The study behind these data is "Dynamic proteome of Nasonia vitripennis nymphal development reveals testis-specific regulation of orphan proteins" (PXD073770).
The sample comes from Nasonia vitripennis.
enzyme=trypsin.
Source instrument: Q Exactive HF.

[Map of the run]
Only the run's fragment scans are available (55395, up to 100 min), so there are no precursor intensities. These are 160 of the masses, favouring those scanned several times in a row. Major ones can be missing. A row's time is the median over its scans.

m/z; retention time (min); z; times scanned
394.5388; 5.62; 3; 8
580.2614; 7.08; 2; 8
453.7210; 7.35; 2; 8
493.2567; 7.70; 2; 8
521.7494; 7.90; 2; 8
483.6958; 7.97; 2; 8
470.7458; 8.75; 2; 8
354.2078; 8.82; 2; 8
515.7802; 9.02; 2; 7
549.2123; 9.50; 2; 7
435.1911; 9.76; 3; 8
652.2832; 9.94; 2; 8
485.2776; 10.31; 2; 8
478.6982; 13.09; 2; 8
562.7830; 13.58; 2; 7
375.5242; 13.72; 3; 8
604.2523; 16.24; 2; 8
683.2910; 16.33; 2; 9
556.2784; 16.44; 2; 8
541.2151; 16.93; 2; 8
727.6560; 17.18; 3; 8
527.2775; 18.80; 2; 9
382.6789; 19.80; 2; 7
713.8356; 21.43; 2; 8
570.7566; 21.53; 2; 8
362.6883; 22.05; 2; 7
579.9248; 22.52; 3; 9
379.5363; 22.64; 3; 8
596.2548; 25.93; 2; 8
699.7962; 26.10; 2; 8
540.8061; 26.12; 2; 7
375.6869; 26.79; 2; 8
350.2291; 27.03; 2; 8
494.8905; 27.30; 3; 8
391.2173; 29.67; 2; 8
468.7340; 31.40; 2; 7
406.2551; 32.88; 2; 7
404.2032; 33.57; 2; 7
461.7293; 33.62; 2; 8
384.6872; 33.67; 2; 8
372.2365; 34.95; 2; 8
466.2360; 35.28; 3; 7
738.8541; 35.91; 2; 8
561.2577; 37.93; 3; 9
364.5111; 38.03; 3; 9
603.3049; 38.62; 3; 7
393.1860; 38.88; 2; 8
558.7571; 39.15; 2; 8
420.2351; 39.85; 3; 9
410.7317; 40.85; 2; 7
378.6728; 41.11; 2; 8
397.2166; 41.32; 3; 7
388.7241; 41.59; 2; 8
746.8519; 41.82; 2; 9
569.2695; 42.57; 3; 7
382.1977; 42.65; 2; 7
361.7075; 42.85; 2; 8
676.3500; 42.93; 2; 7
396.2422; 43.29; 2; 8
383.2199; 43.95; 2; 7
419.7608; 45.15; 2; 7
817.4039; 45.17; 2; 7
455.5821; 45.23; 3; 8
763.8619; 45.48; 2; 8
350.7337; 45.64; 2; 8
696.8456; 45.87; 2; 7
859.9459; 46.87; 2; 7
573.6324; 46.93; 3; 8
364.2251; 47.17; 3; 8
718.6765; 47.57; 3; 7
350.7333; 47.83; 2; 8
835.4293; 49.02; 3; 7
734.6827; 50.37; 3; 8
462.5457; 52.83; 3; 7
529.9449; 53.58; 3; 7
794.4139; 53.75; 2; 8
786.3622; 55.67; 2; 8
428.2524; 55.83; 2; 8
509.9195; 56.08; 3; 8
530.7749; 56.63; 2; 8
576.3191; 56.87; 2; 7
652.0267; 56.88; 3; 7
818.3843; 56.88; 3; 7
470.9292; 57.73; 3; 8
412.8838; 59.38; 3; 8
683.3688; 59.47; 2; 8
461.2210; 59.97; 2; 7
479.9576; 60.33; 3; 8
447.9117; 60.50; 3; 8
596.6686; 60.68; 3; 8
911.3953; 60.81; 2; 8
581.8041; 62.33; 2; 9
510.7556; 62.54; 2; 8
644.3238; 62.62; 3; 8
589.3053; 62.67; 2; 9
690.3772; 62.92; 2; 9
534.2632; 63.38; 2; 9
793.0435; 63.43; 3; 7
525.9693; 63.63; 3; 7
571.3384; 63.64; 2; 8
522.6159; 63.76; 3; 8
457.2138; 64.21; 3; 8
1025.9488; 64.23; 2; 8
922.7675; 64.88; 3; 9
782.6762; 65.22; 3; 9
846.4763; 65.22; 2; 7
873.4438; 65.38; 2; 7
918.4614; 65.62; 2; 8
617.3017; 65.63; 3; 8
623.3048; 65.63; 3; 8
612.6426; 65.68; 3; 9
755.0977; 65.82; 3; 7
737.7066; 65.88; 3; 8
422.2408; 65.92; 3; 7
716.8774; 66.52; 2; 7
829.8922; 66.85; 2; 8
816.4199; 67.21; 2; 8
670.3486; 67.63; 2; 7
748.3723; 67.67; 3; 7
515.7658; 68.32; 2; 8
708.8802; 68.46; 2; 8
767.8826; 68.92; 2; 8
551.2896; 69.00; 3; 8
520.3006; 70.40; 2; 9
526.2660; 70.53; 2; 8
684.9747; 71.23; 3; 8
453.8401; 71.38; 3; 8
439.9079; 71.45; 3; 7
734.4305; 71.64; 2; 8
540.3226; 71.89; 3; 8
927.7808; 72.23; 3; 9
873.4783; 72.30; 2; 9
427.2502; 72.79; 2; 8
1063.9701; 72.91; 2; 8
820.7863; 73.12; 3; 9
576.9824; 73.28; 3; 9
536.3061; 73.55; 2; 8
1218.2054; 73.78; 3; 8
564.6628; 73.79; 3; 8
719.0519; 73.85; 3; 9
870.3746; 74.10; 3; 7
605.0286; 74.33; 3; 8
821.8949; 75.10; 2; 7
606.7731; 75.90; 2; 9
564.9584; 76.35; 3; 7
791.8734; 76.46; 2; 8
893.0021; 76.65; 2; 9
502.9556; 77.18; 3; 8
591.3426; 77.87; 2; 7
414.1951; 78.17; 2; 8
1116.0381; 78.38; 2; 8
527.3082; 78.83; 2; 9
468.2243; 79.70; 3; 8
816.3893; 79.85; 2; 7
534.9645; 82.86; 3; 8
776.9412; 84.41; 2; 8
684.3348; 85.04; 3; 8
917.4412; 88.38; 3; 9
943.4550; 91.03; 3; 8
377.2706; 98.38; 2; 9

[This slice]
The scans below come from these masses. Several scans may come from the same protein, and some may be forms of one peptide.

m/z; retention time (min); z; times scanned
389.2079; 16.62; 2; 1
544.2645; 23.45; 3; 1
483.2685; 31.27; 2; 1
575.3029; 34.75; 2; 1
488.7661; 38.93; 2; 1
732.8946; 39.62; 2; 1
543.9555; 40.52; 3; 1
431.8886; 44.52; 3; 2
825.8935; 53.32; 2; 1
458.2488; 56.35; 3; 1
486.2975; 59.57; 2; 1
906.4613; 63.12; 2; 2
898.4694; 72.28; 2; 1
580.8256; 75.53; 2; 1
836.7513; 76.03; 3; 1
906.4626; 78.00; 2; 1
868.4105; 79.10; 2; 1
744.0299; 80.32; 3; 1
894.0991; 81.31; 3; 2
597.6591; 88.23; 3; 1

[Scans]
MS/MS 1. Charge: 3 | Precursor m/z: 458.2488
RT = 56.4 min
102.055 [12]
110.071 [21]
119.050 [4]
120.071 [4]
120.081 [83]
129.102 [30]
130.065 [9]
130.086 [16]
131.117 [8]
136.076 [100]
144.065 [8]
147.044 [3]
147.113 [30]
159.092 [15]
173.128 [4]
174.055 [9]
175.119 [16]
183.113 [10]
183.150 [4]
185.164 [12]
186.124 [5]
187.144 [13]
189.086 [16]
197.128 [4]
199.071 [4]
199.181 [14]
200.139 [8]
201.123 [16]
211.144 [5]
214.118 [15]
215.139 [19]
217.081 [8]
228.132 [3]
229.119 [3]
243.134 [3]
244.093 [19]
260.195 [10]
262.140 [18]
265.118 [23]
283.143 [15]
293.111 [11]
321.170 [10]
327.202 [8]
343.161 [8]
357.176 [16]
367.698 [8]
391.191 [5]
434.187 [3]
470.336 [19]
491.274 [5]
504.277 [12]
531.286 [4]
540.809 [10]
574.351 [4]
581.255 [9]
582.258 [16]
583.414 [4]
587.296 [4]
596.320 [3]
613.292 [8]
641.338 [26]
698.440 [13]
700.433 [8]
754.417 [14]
Top hit: YEVNLLHIESR
Estimated confidence: 90%
Peak assignments: imm(E) 102.06, imm(H) 110.07, imm(Y) 136.08, y1 175.12, a2 265.12, b2 293.11, y5^2 321.17, int. VNL 327.20, int. EVN 343.16, y3 391.19, y8^2 491.27, y4 504.28, y9^2 540.81, y10-H2O^2 596.32, y5 641.34, y6 754.42

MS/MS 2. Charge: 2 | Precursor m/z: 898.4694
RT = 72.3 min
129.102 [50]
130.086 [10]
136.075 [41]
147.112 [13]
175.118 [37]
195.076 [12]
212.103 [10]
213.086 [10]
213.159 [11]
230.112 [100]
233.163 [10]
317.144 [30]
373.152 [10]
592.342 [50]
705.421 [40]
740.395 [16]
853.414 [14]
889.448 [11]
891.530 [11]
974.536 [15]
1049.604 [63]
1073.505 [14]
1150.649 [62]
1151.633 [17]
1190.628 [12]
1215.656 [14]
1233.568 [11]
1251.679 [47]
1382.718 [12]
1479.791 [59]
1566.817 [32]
Top hit: TQSPMTTGTSVIGLQFK
Estimated confidence: 99%
Peak assignments: y1-H2O 129.10, y1-NH3 130.09, y1 147.11, b2-H2O 212.10, b2-NH3 213.09, int. VI 213.16, b2 230.11, b3 317.14, y5 592.34, y6 705.42, y14^2 740.40, precursor-H2O^2 889.45, y8 891.53, y10 1049.60, b11-H2O 1073.51, y11 1150.65, y12 1251.68, y13 1382.72, y14 1479.79, y15 1566.82

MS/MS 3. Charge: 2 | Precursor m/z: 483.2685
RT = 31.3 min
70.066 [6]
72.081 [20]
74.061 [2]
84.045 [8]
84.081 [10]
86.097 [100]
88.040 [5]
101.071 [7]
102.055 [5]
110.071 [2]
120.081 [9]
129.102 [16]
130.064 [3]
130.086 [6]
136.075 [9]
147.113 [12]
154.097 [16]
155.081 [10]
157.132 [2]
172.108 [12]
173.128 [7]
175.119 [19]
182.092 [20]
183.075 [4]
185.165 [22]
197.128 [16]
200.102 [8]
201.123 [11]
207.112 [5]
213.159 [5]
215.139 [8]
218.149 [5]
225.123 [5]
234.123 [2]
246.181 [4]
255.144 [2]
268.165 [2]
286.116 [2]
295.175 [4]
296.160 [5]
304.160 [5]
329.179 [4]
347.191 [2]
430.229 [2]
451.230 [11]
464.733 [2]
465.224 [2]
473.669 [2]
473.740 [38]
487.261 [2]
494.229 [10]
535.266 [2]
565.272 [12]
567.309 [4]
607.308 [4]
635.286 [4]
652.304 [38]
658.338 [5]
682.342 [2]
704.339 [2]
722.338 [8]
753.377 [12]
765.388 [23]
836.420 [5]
Top hit: VLADGTYVK
Estimated confidence: 99%
Peak assignments: imm(V) 72.08, imm(T) 74.06, imm(K-NH3) 84.08, imm(L/I) 86.10, imm(D) 88.04, y1-H2O 129.10, y1-NH3 130.09, imm(Y) 136.08, y1 147.11, a2 185.17, b2 213.16, y2 246.18, y5 567.31, y6 682.34, y7 753.38
Probably mixed in: QALSNFER, 2+, precursor 482.75. Ions: y1 175.12, b2 200.10, y2 304.16, y3 451.23, y4 565.27, y5 652.30, y6 765.39, y7 836.42

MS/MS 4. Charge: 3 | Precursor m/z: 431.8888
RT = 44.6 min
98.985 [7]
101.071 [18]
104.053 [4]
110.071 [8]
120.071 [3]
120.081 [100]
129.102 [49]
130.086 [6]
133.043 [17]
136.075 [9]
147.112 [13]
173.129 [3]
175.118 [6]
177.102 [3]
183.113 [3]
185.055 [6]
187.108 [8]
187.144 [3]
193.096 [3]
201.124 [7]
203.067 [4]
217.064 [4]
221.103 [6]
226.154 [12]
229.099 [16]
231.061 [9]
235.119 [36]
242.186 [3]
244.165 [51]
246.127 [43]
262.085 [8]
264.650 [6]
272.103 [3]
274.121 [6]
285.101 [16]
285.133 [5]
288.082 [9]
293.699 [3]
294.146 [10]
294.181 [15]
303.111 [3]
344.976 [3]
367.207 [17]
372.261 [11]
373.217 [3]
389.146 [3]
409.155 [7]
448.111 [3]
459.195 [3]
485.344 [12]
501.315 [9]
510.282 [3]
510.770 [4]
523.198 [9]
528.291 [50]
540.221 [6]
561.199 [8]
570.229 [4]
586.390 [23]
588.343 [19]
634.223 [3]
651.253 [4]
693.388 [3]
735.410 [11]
Top hit: C[Carbamidomethyl]LDDGFTLKPK
Estimated confidence: 99%
Peak assignments: imm(F) 120.08, y1-H2O 129.10, y1-NH3 130.09, a1 133.04, y1 147.11, y2-H2O 226.15, y2 244.17, a2 246.13, b2 274.12, int. DDG 288.08, y5^2 293.70, y3 372.26, b3 389.15, y4 485.34, y9^2 510.77, b5 561.20, y5 586.39
Probably mixed in: M[Oxidation]NFNQLPHFK, 3+, precursor 431.21. Ions: b2 262.09, y2 294.18, b3 409.16, b4 523.20, y4 528.29, b5 651.25

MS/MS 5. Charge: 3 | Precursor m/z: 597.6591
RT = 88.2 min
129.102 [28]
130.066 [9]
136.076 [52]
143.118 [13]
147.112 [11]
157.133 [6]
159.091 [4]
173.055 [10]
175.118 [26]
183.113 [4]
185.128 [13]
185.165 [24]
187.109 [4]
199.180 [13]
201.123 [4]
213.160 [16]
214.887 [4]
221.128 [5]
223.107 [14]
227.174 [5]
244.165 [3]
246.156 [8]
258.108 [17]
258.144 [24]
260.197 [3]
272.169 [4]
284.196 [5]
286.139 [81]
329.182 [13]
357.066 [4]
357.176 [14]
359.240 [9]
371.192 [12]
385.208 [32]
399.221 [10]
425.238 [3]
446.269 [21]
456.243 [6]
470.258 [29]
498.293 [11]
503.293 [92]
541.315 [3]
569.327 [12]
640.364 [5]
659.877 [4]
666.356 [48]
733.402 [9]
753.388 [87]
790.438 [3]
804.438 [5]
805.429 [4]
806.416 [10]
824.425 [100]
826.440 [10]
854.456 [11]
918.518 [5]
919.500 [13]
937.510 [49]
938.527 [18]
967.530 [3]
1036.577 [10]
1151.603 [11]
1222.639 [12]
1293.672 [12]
Top hit: DGIVIAADVLASYGSLAR
Estimated confidence: 99%
Peak assignments: imm(Y) 136.08, int. IA-CO 157.13, b2 173.06, y1 175.12, int. SL-H2O 183.11, int. IA 185.13, int. IV-CO 185.17, int. SL 201.12, int. IV 213.16, y2 246.16, int. AAD 258.11, a3 258.14, int. VIA 284.20, b3 286.14, int. GSLA 329.18, int. AADV 357.18, y3 359.24, int. IAAD 371.19, b4 385.21, int. ADVL 399.22, y4 446.27, b5 498.29, y5 503.29, b6 569.33, b7 640.36, y6 666.36, y7 753.39, y8-H2O 806.42, y8 824.43, b9 854.46, y9-H2O 919.50, y9 937.51, y10 1036.58, y11 1151.60, y12 1222.64, y13 1293.67

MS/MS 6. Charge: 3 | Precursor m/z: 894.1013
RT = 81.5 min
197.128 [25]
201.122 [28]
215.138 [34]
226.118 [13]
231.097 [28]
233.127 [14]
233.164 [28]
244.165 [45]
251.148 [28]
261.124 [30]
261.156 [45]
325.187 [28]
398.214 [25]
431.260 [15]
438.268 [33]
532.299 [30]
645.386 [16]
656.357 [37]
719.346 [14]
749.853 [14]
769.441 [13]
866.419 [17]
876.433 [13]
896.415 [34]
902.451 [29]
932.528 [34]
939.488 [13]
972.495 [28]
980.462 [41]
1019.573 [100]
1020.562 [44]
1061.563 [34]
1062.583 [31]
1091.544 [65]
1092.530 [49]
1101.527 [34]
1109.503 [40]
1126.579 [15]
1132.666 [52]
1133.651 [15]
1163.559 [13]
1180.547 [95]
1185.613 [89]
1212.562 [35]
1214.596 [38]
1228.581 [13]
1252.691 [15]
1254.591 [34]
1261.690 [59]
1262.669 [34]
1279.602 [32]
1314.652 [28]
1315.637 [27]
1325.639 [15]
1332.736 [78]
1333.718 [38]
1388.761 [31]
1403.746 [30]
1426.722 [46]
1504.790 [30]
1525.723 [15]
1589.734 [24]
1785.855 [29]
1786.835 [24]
Top hit: YPITEYQPVYFVAENFEDAKEK
Estimated confidence: 90%
Peak assignments: a2 233.13, b2 261.12, int. QPV 325.19, y6 719.35, y7 866.42, y8 980.46, b9 1091.54, y9 1109.50, y10 1180.55, b10 1254.59, y11 1279.60, y13 1589.73, y15 1785.86

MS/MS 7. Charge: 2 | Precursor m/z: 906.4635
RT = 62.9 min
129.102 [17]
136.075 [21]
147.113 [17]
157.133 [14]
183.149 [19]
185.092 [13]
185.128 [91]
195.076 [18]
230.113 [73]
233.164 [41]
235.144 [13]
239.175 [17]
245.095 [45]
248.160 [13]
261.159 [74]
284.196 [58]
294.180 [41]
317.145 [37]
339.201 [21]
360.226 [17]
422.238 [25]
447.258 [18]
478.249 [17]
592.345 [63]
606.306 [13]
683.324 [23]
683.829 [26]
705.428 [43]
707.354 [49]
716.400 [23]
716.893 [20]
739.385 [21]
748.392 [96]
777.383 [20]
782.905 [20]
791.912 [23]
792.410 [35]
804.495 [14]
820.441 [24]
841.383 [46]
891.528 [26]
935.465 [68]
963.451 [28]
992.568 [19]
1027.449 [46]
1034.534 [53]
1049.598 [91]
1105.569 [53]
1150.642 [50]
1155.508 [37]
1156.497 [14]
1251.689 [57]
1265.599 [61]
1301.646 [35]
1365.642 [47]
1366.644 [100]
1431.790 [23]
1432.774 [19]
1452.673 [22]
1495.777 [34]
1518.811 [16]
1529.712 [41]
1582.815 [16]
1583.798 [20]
Against scan 2, the neutral mass is about 15.99 Da heavier. Shared peaks include that scan's b3, y1, y5, y6, y8, y10, y11 and y12. Moved by the same mass, divided by the ion's charge: scan 2's y14 to 1495.78, y14^2 to 748.39, y15 to 1582.82.
Top hit: TQSPM[Oxidation]TTGTSVIGLQFK
Estimated confidence: 99%
Peak assignments: y1-H2O 129.10, y1 147.11, b2 230.11, y2 294.18, b3 317.15, y3 422.24, y5 592.35, y6 705.43, y14-H2O^2 739.39, y14^2 748.39, y15-H2O^2 782.91, y15^2 791.91, y15^2 M+1 792.41, y7 804.50, y8 891.53, y9 992.57, y10 1049.60, y11 1150.64, y12 1251.69, y14 1495.78, y15-CH4SO 1518.81, y15 1582.82
Probably mixed in: IAVYTC[Carbamidomethyl]AVDITQTETK, 2+, precursor 906.96. Ions: b2 185.13, y2 248.16, b3 284.20, b4 447.26, y4 478.25, y5 606.31, y6 707.35, y7 820.44, y8 935.47, y9 1034.53, y10 1105.57, y11 1265.60, y12 1366.64, y13 1529.71

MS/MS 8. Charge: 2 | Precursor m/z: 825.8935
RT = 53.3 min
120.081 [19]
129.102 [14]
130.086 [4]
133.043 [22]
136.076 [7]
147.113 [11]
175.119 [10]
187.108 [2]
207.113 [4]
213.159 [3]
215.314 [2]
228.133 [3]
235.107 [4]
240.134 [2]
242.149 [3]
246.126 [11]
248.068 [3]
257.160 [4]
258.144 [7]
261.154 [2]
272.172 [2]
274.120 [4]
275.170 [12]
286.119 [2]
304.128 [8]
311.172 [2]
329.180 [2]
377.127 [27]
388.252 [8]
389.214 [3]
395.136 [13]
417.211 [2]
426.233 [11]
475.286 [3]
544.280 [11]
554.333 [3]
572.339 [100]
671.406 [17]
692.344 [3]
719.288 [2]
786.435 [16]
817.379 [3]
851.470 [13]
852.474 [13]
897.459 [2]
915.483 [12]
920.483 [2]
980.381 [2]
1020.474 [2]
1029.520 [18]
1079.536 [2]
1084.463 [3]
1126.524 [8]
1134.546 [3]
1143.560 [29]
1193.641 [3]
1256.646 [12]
Top hit: FSC[Carbamidomethyl]LNNEDVPSLQK
Estimated confidence: 99%
Peak assignments: imm(F) 120.08, y1-H2O 129.10, y1-NH3 130.09, imm(C(cam)) 133.04, y1 147.11, a2 207.11, int. LN 228.13, b2 235.11, int. LQ 242.15, int. C[Carbamidomethyl]L-CO 246.13, int. SC[Carbamidomethyl] 248.07, y2-H2O 257.16, y2-NH3 258.14, int. C[Carbamidomethyl]L 274.12, y2 275.17, int. SLQ-H2O 311.17, int. SLQ 329.18, b3-H2O 377.13, y3 388.25, b3 395.14, int. PSLQ 426.23, y4 475.29, y5-H2O 554.33, y5 572.34, y6 671.41, b6-NH3 719.29, y7 786.44, precursor-NH3^2 817.38, y8-H2O 897.46, y8 915.48, b8 980.38, y9 1029.52, y10-NH3 1126.52, y10 1143.56, y11 1256.65

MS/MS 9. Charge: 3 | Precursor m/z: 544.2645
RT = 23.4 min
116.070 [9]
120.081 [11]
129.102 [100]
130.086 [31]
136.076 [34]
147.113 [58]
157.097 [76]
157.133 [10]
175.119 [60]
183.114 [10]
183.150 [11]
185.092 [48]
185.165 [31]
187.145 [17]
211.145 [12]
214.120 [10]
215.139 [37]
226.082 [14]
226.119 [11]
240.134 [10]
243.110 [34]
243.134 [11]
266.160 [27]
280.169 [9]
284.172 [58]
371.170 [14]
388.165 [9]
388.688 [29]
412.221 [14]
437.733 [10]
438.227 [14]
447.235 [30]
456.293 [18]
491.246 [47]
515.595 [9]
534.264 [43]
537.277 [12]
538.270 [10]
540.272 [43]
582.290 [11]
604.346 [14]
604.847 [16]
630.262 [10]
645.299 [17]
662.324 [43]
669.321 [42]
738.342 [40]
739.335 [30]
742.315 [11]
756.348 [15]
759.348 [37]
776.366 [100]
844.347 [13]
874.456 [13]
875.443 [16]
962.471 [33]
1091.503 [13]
Top hit: SPLNQESVNQSYHK
Estimated confidence: 95%
Peak assignments: y1-H2O 129.10, y1-NH3 130.09, imm(Y) 136.08, y1 147.11, a2 157.10, int. PL-CO 183.15, b2 185.09, int. PL 211.15, int. VN 214.12, int. NQ 243.11, y2-H2O 266.16, b3-H2O 280.17, y2 284.17, int. SYH 388.17, y6^2 388.69, b4 412.22, y7^2 438.23, y3 447.24, y4 534.26, precursor-H2O^3 538.27, b5 540.27, int. PLNQE 582.29, y5-NH3 645.30, y5 662.32, b6 669.32, b7-H2O 738.34, b7-NH3 739.34, b7 756.35, y6-NH3 759.35, y6 776.37, y7 875.44, y8 962.47, y9 1091.50

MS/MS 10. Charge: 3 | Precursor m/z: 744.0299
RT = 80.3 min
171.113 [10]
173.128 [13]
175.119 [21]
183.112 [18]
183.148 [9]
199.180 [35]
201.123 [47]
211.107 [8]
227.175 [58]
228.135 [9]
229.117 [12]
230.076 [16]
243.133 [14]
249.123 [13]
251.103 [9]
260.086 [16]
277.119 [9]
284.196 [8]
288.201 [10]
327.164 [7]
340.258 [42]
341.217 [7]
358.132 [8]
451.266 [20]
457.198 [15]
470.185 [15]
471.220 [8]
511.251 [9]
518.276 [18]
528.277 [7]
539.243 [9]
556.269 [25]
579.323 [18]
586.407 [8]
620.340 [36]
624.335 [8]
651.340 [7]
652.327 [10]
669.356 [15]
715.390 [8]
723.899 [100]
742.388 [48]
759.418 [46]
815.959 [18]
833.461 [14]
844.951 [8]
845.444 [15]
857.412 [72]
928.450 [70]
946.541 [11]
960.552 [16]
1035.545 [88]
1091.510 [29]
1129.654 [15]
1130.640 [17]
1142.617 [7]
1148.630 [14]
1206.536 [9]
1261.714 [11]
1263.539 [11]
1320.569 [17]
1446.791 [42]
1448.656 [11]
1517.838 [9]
Top hit: VNDNIILGAGGDYADYQYLR
Estimated confidence: 99%
Peak assignments: y1 175.12, int. GGD 230.08, int. ILG 284.20, y2 288.20, int. NII 341.22, y3 451.27, a5 528.28, b5-NH3 539.24, b5 556.27, y4 579.32, b6-H2O 651.34, b6-NH3 652.33, b6 669.36, y5 742.39, y6 857.41, y7 928.45, y8 1091.51, y9 1206.54, y11 1320.57, y13 1448.66
Probably mixed in: ILLLPNYTSNLVK, 2+, precursor 744.45. Ions: b2 227.18, b3 340.26, y9 1035.55, y10 1148.63, y11 1261.71

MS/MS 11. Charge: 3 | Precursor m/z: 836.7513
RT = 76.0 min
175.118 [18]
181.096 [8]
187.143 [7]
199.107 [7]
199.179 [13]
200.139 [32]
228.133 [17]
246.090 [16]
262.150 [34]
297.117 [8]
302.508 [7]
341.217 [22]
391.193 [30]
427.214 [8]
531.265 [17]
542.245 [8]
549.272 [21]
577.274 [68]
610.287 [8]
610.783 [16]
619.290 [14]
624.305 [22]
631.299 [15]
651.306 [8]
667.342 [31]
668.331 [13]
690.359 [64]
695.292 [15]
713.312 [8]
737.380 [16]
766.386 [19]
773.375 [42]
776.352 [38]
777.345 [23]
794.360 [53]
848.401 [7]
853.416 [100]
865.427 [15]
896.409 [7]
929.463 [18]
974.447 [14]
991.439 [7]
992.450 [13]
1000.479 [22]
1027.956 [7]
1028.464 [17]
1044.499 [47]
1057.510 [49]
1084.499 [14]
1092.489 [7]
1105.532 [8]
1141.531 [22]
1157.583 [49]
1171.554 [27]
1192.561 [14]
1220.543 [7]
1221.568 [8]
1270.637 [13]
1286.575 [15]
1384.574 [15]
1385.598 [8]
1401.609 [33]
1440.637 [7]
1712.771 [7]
Top hit: QGQAKPDGPETQIIDYVTQQYK picked at isotope +1
Estimated confidence: 60%
Peak assignments: b3-NH3 297.12, y4-NH3 549.27, b12-H2O^2 610.29, b12-NH3^2 610.78, b12^2 619.29, y5 667.34, y7 929.46, b10-NH3 991.44, b10-NH3 M+1 992.45, y8 1044.50, b11-NH3 1092.49, y9 1157.58, b12-NH3 1220.54

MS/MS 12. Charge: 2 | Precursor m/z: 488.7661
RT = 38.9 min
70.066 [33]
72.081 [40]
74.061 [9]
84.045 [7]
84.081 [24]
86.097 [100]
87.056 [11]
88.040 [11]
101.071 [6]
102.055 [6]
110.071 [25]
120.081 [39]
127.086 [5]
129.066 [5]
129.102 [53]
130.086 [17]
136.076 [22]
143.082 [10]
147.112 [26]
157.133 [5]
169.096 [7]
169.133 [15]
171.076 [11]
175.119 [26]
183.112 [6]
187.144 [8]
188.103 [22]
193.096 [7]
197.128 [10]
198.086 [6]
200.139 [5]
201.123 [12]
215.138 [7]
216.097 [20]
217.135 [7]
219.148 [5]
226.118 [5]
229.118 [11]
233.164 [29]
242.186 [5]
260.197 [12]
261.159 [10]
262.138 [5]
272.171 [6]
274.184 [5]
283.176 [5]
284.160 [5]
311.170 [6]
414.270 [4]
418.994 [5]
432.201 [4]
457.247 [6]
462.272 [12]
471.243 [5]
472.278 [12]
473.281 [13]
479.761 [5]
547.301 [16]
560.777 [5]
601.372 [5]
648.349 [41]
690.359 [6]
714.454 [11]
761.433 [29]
Top hit: NTLTC[Carbamidomethyl]IVR
Estimated confidence: 99%
Peak assignments: imm(V) 72.08, imm(T) 74.06, imm(L/I) 86.10, a1 87.06, y1 175.12, a2 188.10, b2-H2O 198.09, b2 216.10, y2 274.18, b3-H2O 311.17, precursor-H2O^2 479.76, y4 547.30, y5 648.35, y6 761.43

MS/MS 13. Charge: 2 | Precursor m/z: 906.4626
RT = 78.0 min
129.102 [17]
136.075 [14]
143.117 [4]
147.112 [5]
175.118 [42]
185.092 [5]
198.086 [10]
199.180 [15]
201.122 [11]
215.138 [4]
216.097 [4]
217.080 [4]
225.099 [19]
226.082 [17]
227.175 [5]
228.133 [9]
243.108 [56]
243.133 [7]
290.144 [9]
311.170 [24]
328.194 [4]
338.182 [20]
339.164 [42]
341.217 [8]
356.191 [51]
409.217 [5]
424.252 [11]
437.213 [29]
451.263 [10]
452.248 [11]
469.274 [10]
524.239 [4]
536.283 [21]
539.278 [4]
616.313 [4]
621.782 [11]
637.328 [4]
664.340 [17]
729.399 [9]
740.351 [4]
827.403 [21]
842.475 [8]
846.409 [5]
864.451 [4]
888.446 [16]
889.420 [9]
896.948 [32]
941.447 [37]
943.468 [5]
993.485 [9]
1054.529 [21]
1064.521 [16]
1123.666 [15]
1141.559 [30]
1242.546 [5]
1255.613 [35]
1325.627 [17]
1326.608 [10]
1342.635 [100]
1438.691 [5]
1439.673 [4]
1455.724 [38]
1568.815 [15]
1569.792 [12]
Top hit: not identified

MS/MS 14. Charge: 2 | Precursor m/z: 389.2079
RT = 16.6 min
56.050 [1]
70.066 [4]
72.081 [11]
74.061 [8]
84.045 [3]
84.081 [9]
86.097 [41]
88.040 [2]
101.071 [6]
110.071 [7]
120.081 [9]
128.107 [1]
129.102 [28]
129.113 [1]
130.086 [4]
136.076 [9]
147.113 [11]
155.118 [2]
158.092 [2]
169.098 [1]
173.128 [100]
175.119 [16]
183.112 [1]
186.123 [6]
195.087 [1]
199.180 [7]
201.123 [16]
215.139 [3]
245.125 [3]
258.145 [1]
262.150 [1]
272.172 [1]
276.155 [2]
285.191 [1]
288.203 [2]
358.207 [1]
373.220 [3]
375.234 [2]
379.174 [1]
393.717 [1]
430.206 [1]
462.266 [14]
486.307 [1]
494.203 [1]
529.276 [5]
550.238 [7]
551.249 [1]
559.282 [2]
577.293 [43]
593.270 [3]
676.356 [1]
Top hit: SLDSLSR
Estimated confidence: 99%
Peak assignments: imm(L/I) 86.10, imm(D) 88.04, imm(R) 129.11, y1-NH3 158.09, a2 173.13, y1 175.12, b2-H2O 183.11, b2 201.12, y2-NH3 245.13, y2 262.15, y3-NH3 358.21, y3 375.23, y4 462.27, y5-H2O 559.28, y5 577.29

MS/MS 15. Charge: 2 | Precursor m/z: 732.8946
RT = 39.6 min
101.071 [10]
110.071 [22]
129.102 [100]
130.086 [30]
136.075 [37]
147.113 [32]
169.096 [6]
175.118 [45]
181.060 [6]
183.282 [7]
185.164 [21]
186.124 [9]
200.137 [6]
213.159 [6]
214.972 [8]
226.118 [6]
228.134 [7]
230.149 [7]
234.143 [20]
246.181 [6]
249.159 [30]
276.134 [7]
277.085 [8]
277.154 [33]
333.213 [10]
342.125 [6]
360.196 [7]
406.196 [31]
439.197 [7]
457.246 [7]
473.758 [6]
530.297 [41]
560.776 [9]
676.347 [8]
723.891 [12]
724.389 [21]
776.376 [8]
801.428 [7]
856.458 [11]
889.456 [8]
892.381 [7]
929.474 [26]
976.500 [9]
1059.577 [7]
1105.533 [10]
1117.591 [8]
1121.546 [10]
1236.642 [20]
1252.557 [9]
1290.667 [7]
Top hit: unassigned

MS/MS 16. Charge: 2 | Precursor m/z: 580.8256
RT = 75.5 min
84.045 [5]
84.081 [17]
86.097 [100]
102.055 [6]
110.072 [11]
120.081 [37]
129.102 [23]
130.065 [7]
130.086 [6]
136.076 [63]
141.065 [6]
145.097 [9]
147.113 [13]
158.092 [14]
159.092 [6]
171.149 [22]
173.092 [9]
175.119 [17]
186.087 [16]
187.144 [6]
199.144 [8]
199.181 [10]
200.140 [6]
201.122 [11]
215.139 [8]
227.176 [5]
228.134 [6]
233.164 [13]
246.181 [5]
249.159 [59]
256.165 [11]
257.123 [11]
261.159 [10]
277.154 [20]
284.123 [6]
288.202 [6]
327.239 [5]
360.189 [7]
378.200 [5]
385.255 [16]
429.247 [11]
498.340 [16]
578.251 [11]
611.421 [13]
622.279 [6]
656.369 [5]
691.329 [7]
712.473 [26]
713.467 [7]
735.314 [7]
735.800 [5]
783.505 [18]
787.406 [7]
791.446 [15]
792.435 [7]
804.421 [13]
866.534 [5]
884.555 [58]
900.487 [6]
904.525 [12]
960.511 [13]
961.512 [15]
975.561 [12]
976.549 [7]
Top hit: NAAINFLELR
Estimated confidence: 99%
Peak assignments: imm(E-H2O) 84.05, imm(L/I) 86.10, imm(E) 102.06, imm(F) 120.08, a2 158.09, y1 175.12, b2 186.09, int. AAI 256.17, b3 257.12, y2 288.20, y6 791.45, y7 904.53, y8 975.56
Probably mixed in: YLTATLLPIR, 2+, precursor 580.85. Ions: b2 277.15, b3 378.20, y3 385.26, y4 498.34, y5 611.42, y6 712.47, y7 783.51, y8 884.56

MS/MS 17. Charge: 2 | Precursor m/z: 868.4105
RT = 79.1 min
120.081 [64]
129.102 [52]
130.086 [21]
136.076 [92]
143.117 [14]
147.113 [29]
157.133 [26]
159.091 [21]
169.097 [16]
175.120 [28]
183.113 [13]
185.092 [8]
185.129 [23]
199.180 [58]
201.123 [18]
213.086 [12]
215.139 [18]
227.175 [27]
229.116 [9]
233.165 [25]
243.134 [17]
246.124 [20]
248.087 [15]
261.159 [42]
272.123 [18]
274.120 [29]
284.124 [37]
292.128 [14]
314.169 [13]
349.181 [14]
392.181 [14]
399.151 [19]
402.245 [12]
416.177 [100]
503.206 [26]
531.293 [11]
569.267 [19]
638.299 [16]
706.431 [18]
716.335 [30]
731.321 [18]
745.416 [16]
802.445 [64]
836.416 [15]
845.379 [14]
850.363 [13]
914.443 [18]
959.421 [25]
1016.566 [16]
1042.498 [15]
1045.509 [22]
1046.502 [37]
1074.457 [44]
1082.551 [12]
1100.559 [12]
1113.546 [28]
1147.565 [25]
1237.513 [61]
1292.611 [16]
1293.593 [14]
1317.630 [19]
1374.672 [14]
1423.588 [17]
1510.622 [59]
Top hit: VGDFGFAQYLSSSETK
Estimated confidence: 90%
Peak assignments: imm(F) 120.08, a2 129.10, y1-NH3 130.09, imm(Y) 136.08, y1 147.11, b3 272.12, y6 638.30, y8 914.44, y9 1042.50, y10 1113.55, y12 1317.63
Probably mixed in: LISWYDNEFGYSSR, 2+, precursor 868.90. Ions: y1 175.12, b2 227.18, y3 349.18, y5 569.27, y6 716.34, y7 845.38, y8 959.42, y10 1237.51, y11 1423.59, y12 1510.62

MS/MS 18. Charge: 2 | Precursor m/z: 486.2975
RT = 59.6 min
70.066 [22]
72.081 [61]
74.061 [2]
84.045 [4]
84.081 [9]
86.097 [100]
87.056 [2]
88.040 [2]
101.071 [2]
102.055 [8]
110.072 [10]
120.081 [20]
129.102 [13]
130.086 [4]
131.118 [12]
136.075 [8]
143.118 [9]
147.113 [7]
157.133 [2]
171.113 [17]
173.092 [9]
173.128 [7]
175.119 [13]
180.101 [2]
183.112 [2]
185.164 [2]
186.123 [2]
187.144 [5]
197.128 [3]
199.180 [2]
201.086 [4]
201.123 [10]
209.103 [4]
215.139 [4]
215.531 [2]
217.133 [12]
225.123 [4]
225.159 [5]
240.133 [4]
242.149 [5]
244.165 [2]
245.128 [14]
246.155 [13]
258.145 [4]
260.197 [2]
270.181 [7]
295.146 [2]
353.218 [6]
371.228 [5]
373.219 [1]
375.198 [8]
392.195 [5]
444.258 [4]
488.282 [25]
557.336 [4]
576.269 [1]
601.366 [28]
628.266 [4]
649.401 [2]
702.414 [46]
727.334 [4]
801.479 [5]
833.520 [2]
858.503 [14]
Top hit: LGVTLLEAR
Estimated confidence: 99%
Peak assignments: imm(V) 72.08, imm(T) 74.06, imm(E-H2O) 84.05, imm(L/I) 86.10, imm(E) 102.06, a2 143.12, b2 171.11, int. EA-CO 173.09, int. VT-CO 173.13, y1 175.12, int. VT-H2O 183.11, int. TL-CO 187.14, int. TL-H2O 197.13, int. EA 201.09, int. VT 201.12, int. TL 215.14, int. GVT-H2O 240.13, y2 246.16, int. GVT 258.15, b3 270.18, b4-H2O 353.22, b4 371.23, y3 375.20, y4 488.28, y5 601.37, y6 702.41, y7 801.48, y8 858.50

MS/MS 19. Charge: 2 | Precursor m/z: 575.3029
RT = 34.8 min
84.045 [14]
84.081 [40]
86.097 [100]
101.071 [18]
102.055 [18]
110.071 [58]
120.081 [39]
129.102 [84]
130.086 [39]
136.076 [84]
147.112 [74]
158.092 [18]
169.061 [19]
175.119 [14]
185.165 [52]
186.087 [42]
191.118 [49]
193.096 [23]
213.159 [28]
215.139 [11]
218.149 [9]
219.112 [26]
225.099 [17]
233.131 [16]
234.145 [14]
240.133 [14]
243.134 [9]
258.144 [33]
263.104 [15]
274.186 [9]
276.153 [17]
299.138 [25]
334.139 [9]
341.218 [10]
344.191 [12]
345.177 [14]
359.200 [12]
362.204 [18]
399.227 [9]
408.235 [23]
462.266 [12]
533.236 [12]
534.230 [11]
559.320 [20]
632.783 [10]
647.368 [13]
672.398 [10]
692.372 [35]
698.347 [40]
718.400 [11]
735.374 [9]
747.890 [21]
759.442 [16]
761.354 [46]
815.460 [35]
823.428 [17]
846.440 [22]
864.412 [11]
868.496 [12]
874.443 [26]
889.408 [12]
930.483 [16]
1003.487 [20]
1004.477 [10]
Top hit: AFDPATTAVQK picked at isotope +1
Estimated confidence: 95%
Peak assignments: imm(Q-NH3) 84.05, imm(K-NH3) 84.08, imm(Q) 101.07, imm(F) 120.08, y1-H2O 129.10, y1-NH3 130.09, y1 147.11, a2 191.12, b2 219.11, y2-NH3 258.14, b3 334.14, int. ATTA 345.18, y8-H2O^2 399.23, y8^2 408.24, y6 647.37, y7 718.40, y8 815.46, b9 874.44, y9 930.48

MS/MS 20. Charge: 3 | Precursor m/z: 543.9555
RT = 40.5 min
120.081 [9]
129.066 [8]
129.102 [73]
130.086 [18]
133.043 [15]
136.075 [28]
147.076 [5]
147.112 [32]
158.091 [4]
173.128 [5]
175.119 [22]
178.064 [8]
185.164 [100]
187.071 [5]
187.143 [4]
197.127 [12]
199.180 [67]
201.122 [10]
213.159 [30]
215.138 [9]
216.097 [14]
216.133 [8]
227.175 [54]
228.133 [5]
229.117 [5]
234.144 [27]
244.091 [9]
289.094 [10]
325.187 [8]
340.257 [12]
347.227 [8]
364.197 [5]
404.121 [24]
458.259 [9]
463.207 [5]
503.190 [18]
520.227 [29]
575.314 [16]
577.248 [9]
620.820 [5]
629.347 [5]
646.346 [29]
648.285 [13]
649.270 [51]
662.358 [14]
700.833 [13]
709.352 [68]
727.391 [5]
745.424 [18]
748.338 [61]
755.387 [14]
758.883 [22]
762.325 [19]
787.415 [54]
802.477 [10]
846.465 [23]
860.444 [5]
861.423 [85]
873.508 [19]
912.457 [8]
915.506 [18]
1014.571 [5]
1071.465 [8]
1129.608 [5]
Top hit: LVC[Carbamidomethyl]QDVKPDEVLSK
Estimated confidence: 99%
Peak assignments: y1-H2O 129.10, y1-NH3 130.09, imm(C(cam)) 133.04, y1 147.11, a2 185.16, b2 213.16, y4-NH3^2 215.14, y2-H2O 216.13, y2 234.14, y3 347.23, int. C[Carbamidomethyl]QD 404.12, y8^2 458.26, int. VC[Carbamidomethyl]QD 503.19, y11-NH3^2 620.82, y12-NH3^2 700.83, y12^2 709.35, y13^2 758.88, y7 787.42, y8 915.51, y9 1014.57, y10 1129.61
Probably mixed in: LIIVEGC[Carbamidomethyl]QR, 2+, precursor 544.30. Ions: y1 175.12, b2 227.18, b3 340.26, y3 463.21, y4 520.23, y5 649.27, y6 748.34, y7 861.42

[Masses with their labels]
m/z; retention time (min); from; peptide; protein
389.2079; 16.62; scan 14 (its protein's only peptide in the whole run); SLDSLSR; Uncharacterized protein (A0A7M7Q1F1) (rests on one peptide)
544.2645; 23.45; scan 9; SPLNQESVNQSYHK; Acyl-coenzyme A oxidase (A0A7M7G294)
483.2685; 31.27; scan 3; VLADGTYVK; Acyl-coenzyme A oxidase (A0A7M7G294)
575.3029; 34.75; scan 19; AFDPATTAVQK picked at isotope +1; phenylalanine 4-monooxygenase (A0A7M7G1W4)
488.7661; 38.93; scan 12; NTLTC[Carbamidomethyl]IVR; Acyl-coenzyme A oxidase (A0A7M7G294)
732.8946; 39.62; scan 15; unknown; -
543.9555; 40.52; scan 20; LVC[Carbamidomethyl]QDVKPDEVLSK; Histone acetyltransferase type B catalytic subunit (A0A7M7QH56)
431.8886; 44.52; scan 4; C[Carbamidomethyl]LDDGFTLKPK; Proteasome subunit beta (A0A7M7G353)
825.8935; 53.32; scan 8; FSC[Carbamidomethyl]LNNEDVPSLQK; Acyl-coenzyme A oxidase (A0A7M7G294)
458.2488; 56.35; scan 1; YEVNLLHIESR; phenylalanine 4-monooxygenase (A0A7M7G1W4)
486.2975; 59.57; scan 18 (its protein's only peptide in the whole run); LGVTLLEAR; N-acetyltransferase domain-containing protein (A0A7M7HAI8) (rests on one peptide)
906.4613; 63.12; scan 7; TQSPM[Oxidation]TTGTSVIGLQFK; Proteasome subunit beta (A0A7M7G353)
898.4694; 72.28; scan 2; TQSPMTTGTSVIGLQFK; Proteasome subunit beta (A0A7M7G353)
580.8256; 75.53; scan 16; NAAINFLELR; Serine/threonine-protein kinase ULK3 (A0A7M7Q315)
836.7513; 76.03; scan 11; QGQAKPDGPETQIIDYVTQQYK picked at isotope +1 (uncertain); Acyl-coenzyme A oxidase (A0A7M7G294), if the peptide is right
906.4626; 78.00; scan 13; unknown; -
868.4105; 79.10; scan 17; VGDFGFAQYLSSSETK; Serine/threonine-protein kinase ULK3 (A0A7M7Q315)
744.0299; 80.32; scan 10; VNDNIILGAGGDYADYQYLR; Proteasome subunit beta (A0A7M7G353)
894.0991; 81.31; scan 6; YPITEYQPVYFVAENFEDAKEK; phenylalanine 4-monooxygenase (A0A7M7G1W4)
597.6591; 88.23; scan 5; DGIVIAADVLASYGSLAR; Proteasome subunit beta (A0A7M7G353)

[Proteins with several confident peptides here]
- Scans 1, 6 and 19: 3 peptides of phenylalanine 4-monooxygenase (100115984, A0A7M7G1W4). These scans cover residues 65-75 and 372-404 of its 459 residues.
- Scans 2, 4, 5, 7 and 10: 4 peptides of Proteasome subunit beta (100116961, A0A7M7G353). These scans cover residues 43-77, 87-106 and 118-128 of its 262 residues.
- Scans 3, 8, 9 and 12: 4 peptides of Acyl-coenzyme A oxidase (A0A7M7G294). These scans cover residues 288-296, 498-505, 600-613 and 662-675 of its 685 residues. Scan 11 may belong here too.
- Scans 16 and 17: 2 peptides of Serine/threonine-protein kinase ULK3 (A0A7M7Q315). These scans cover residues 150-165 and 378-387 of its 485 residues.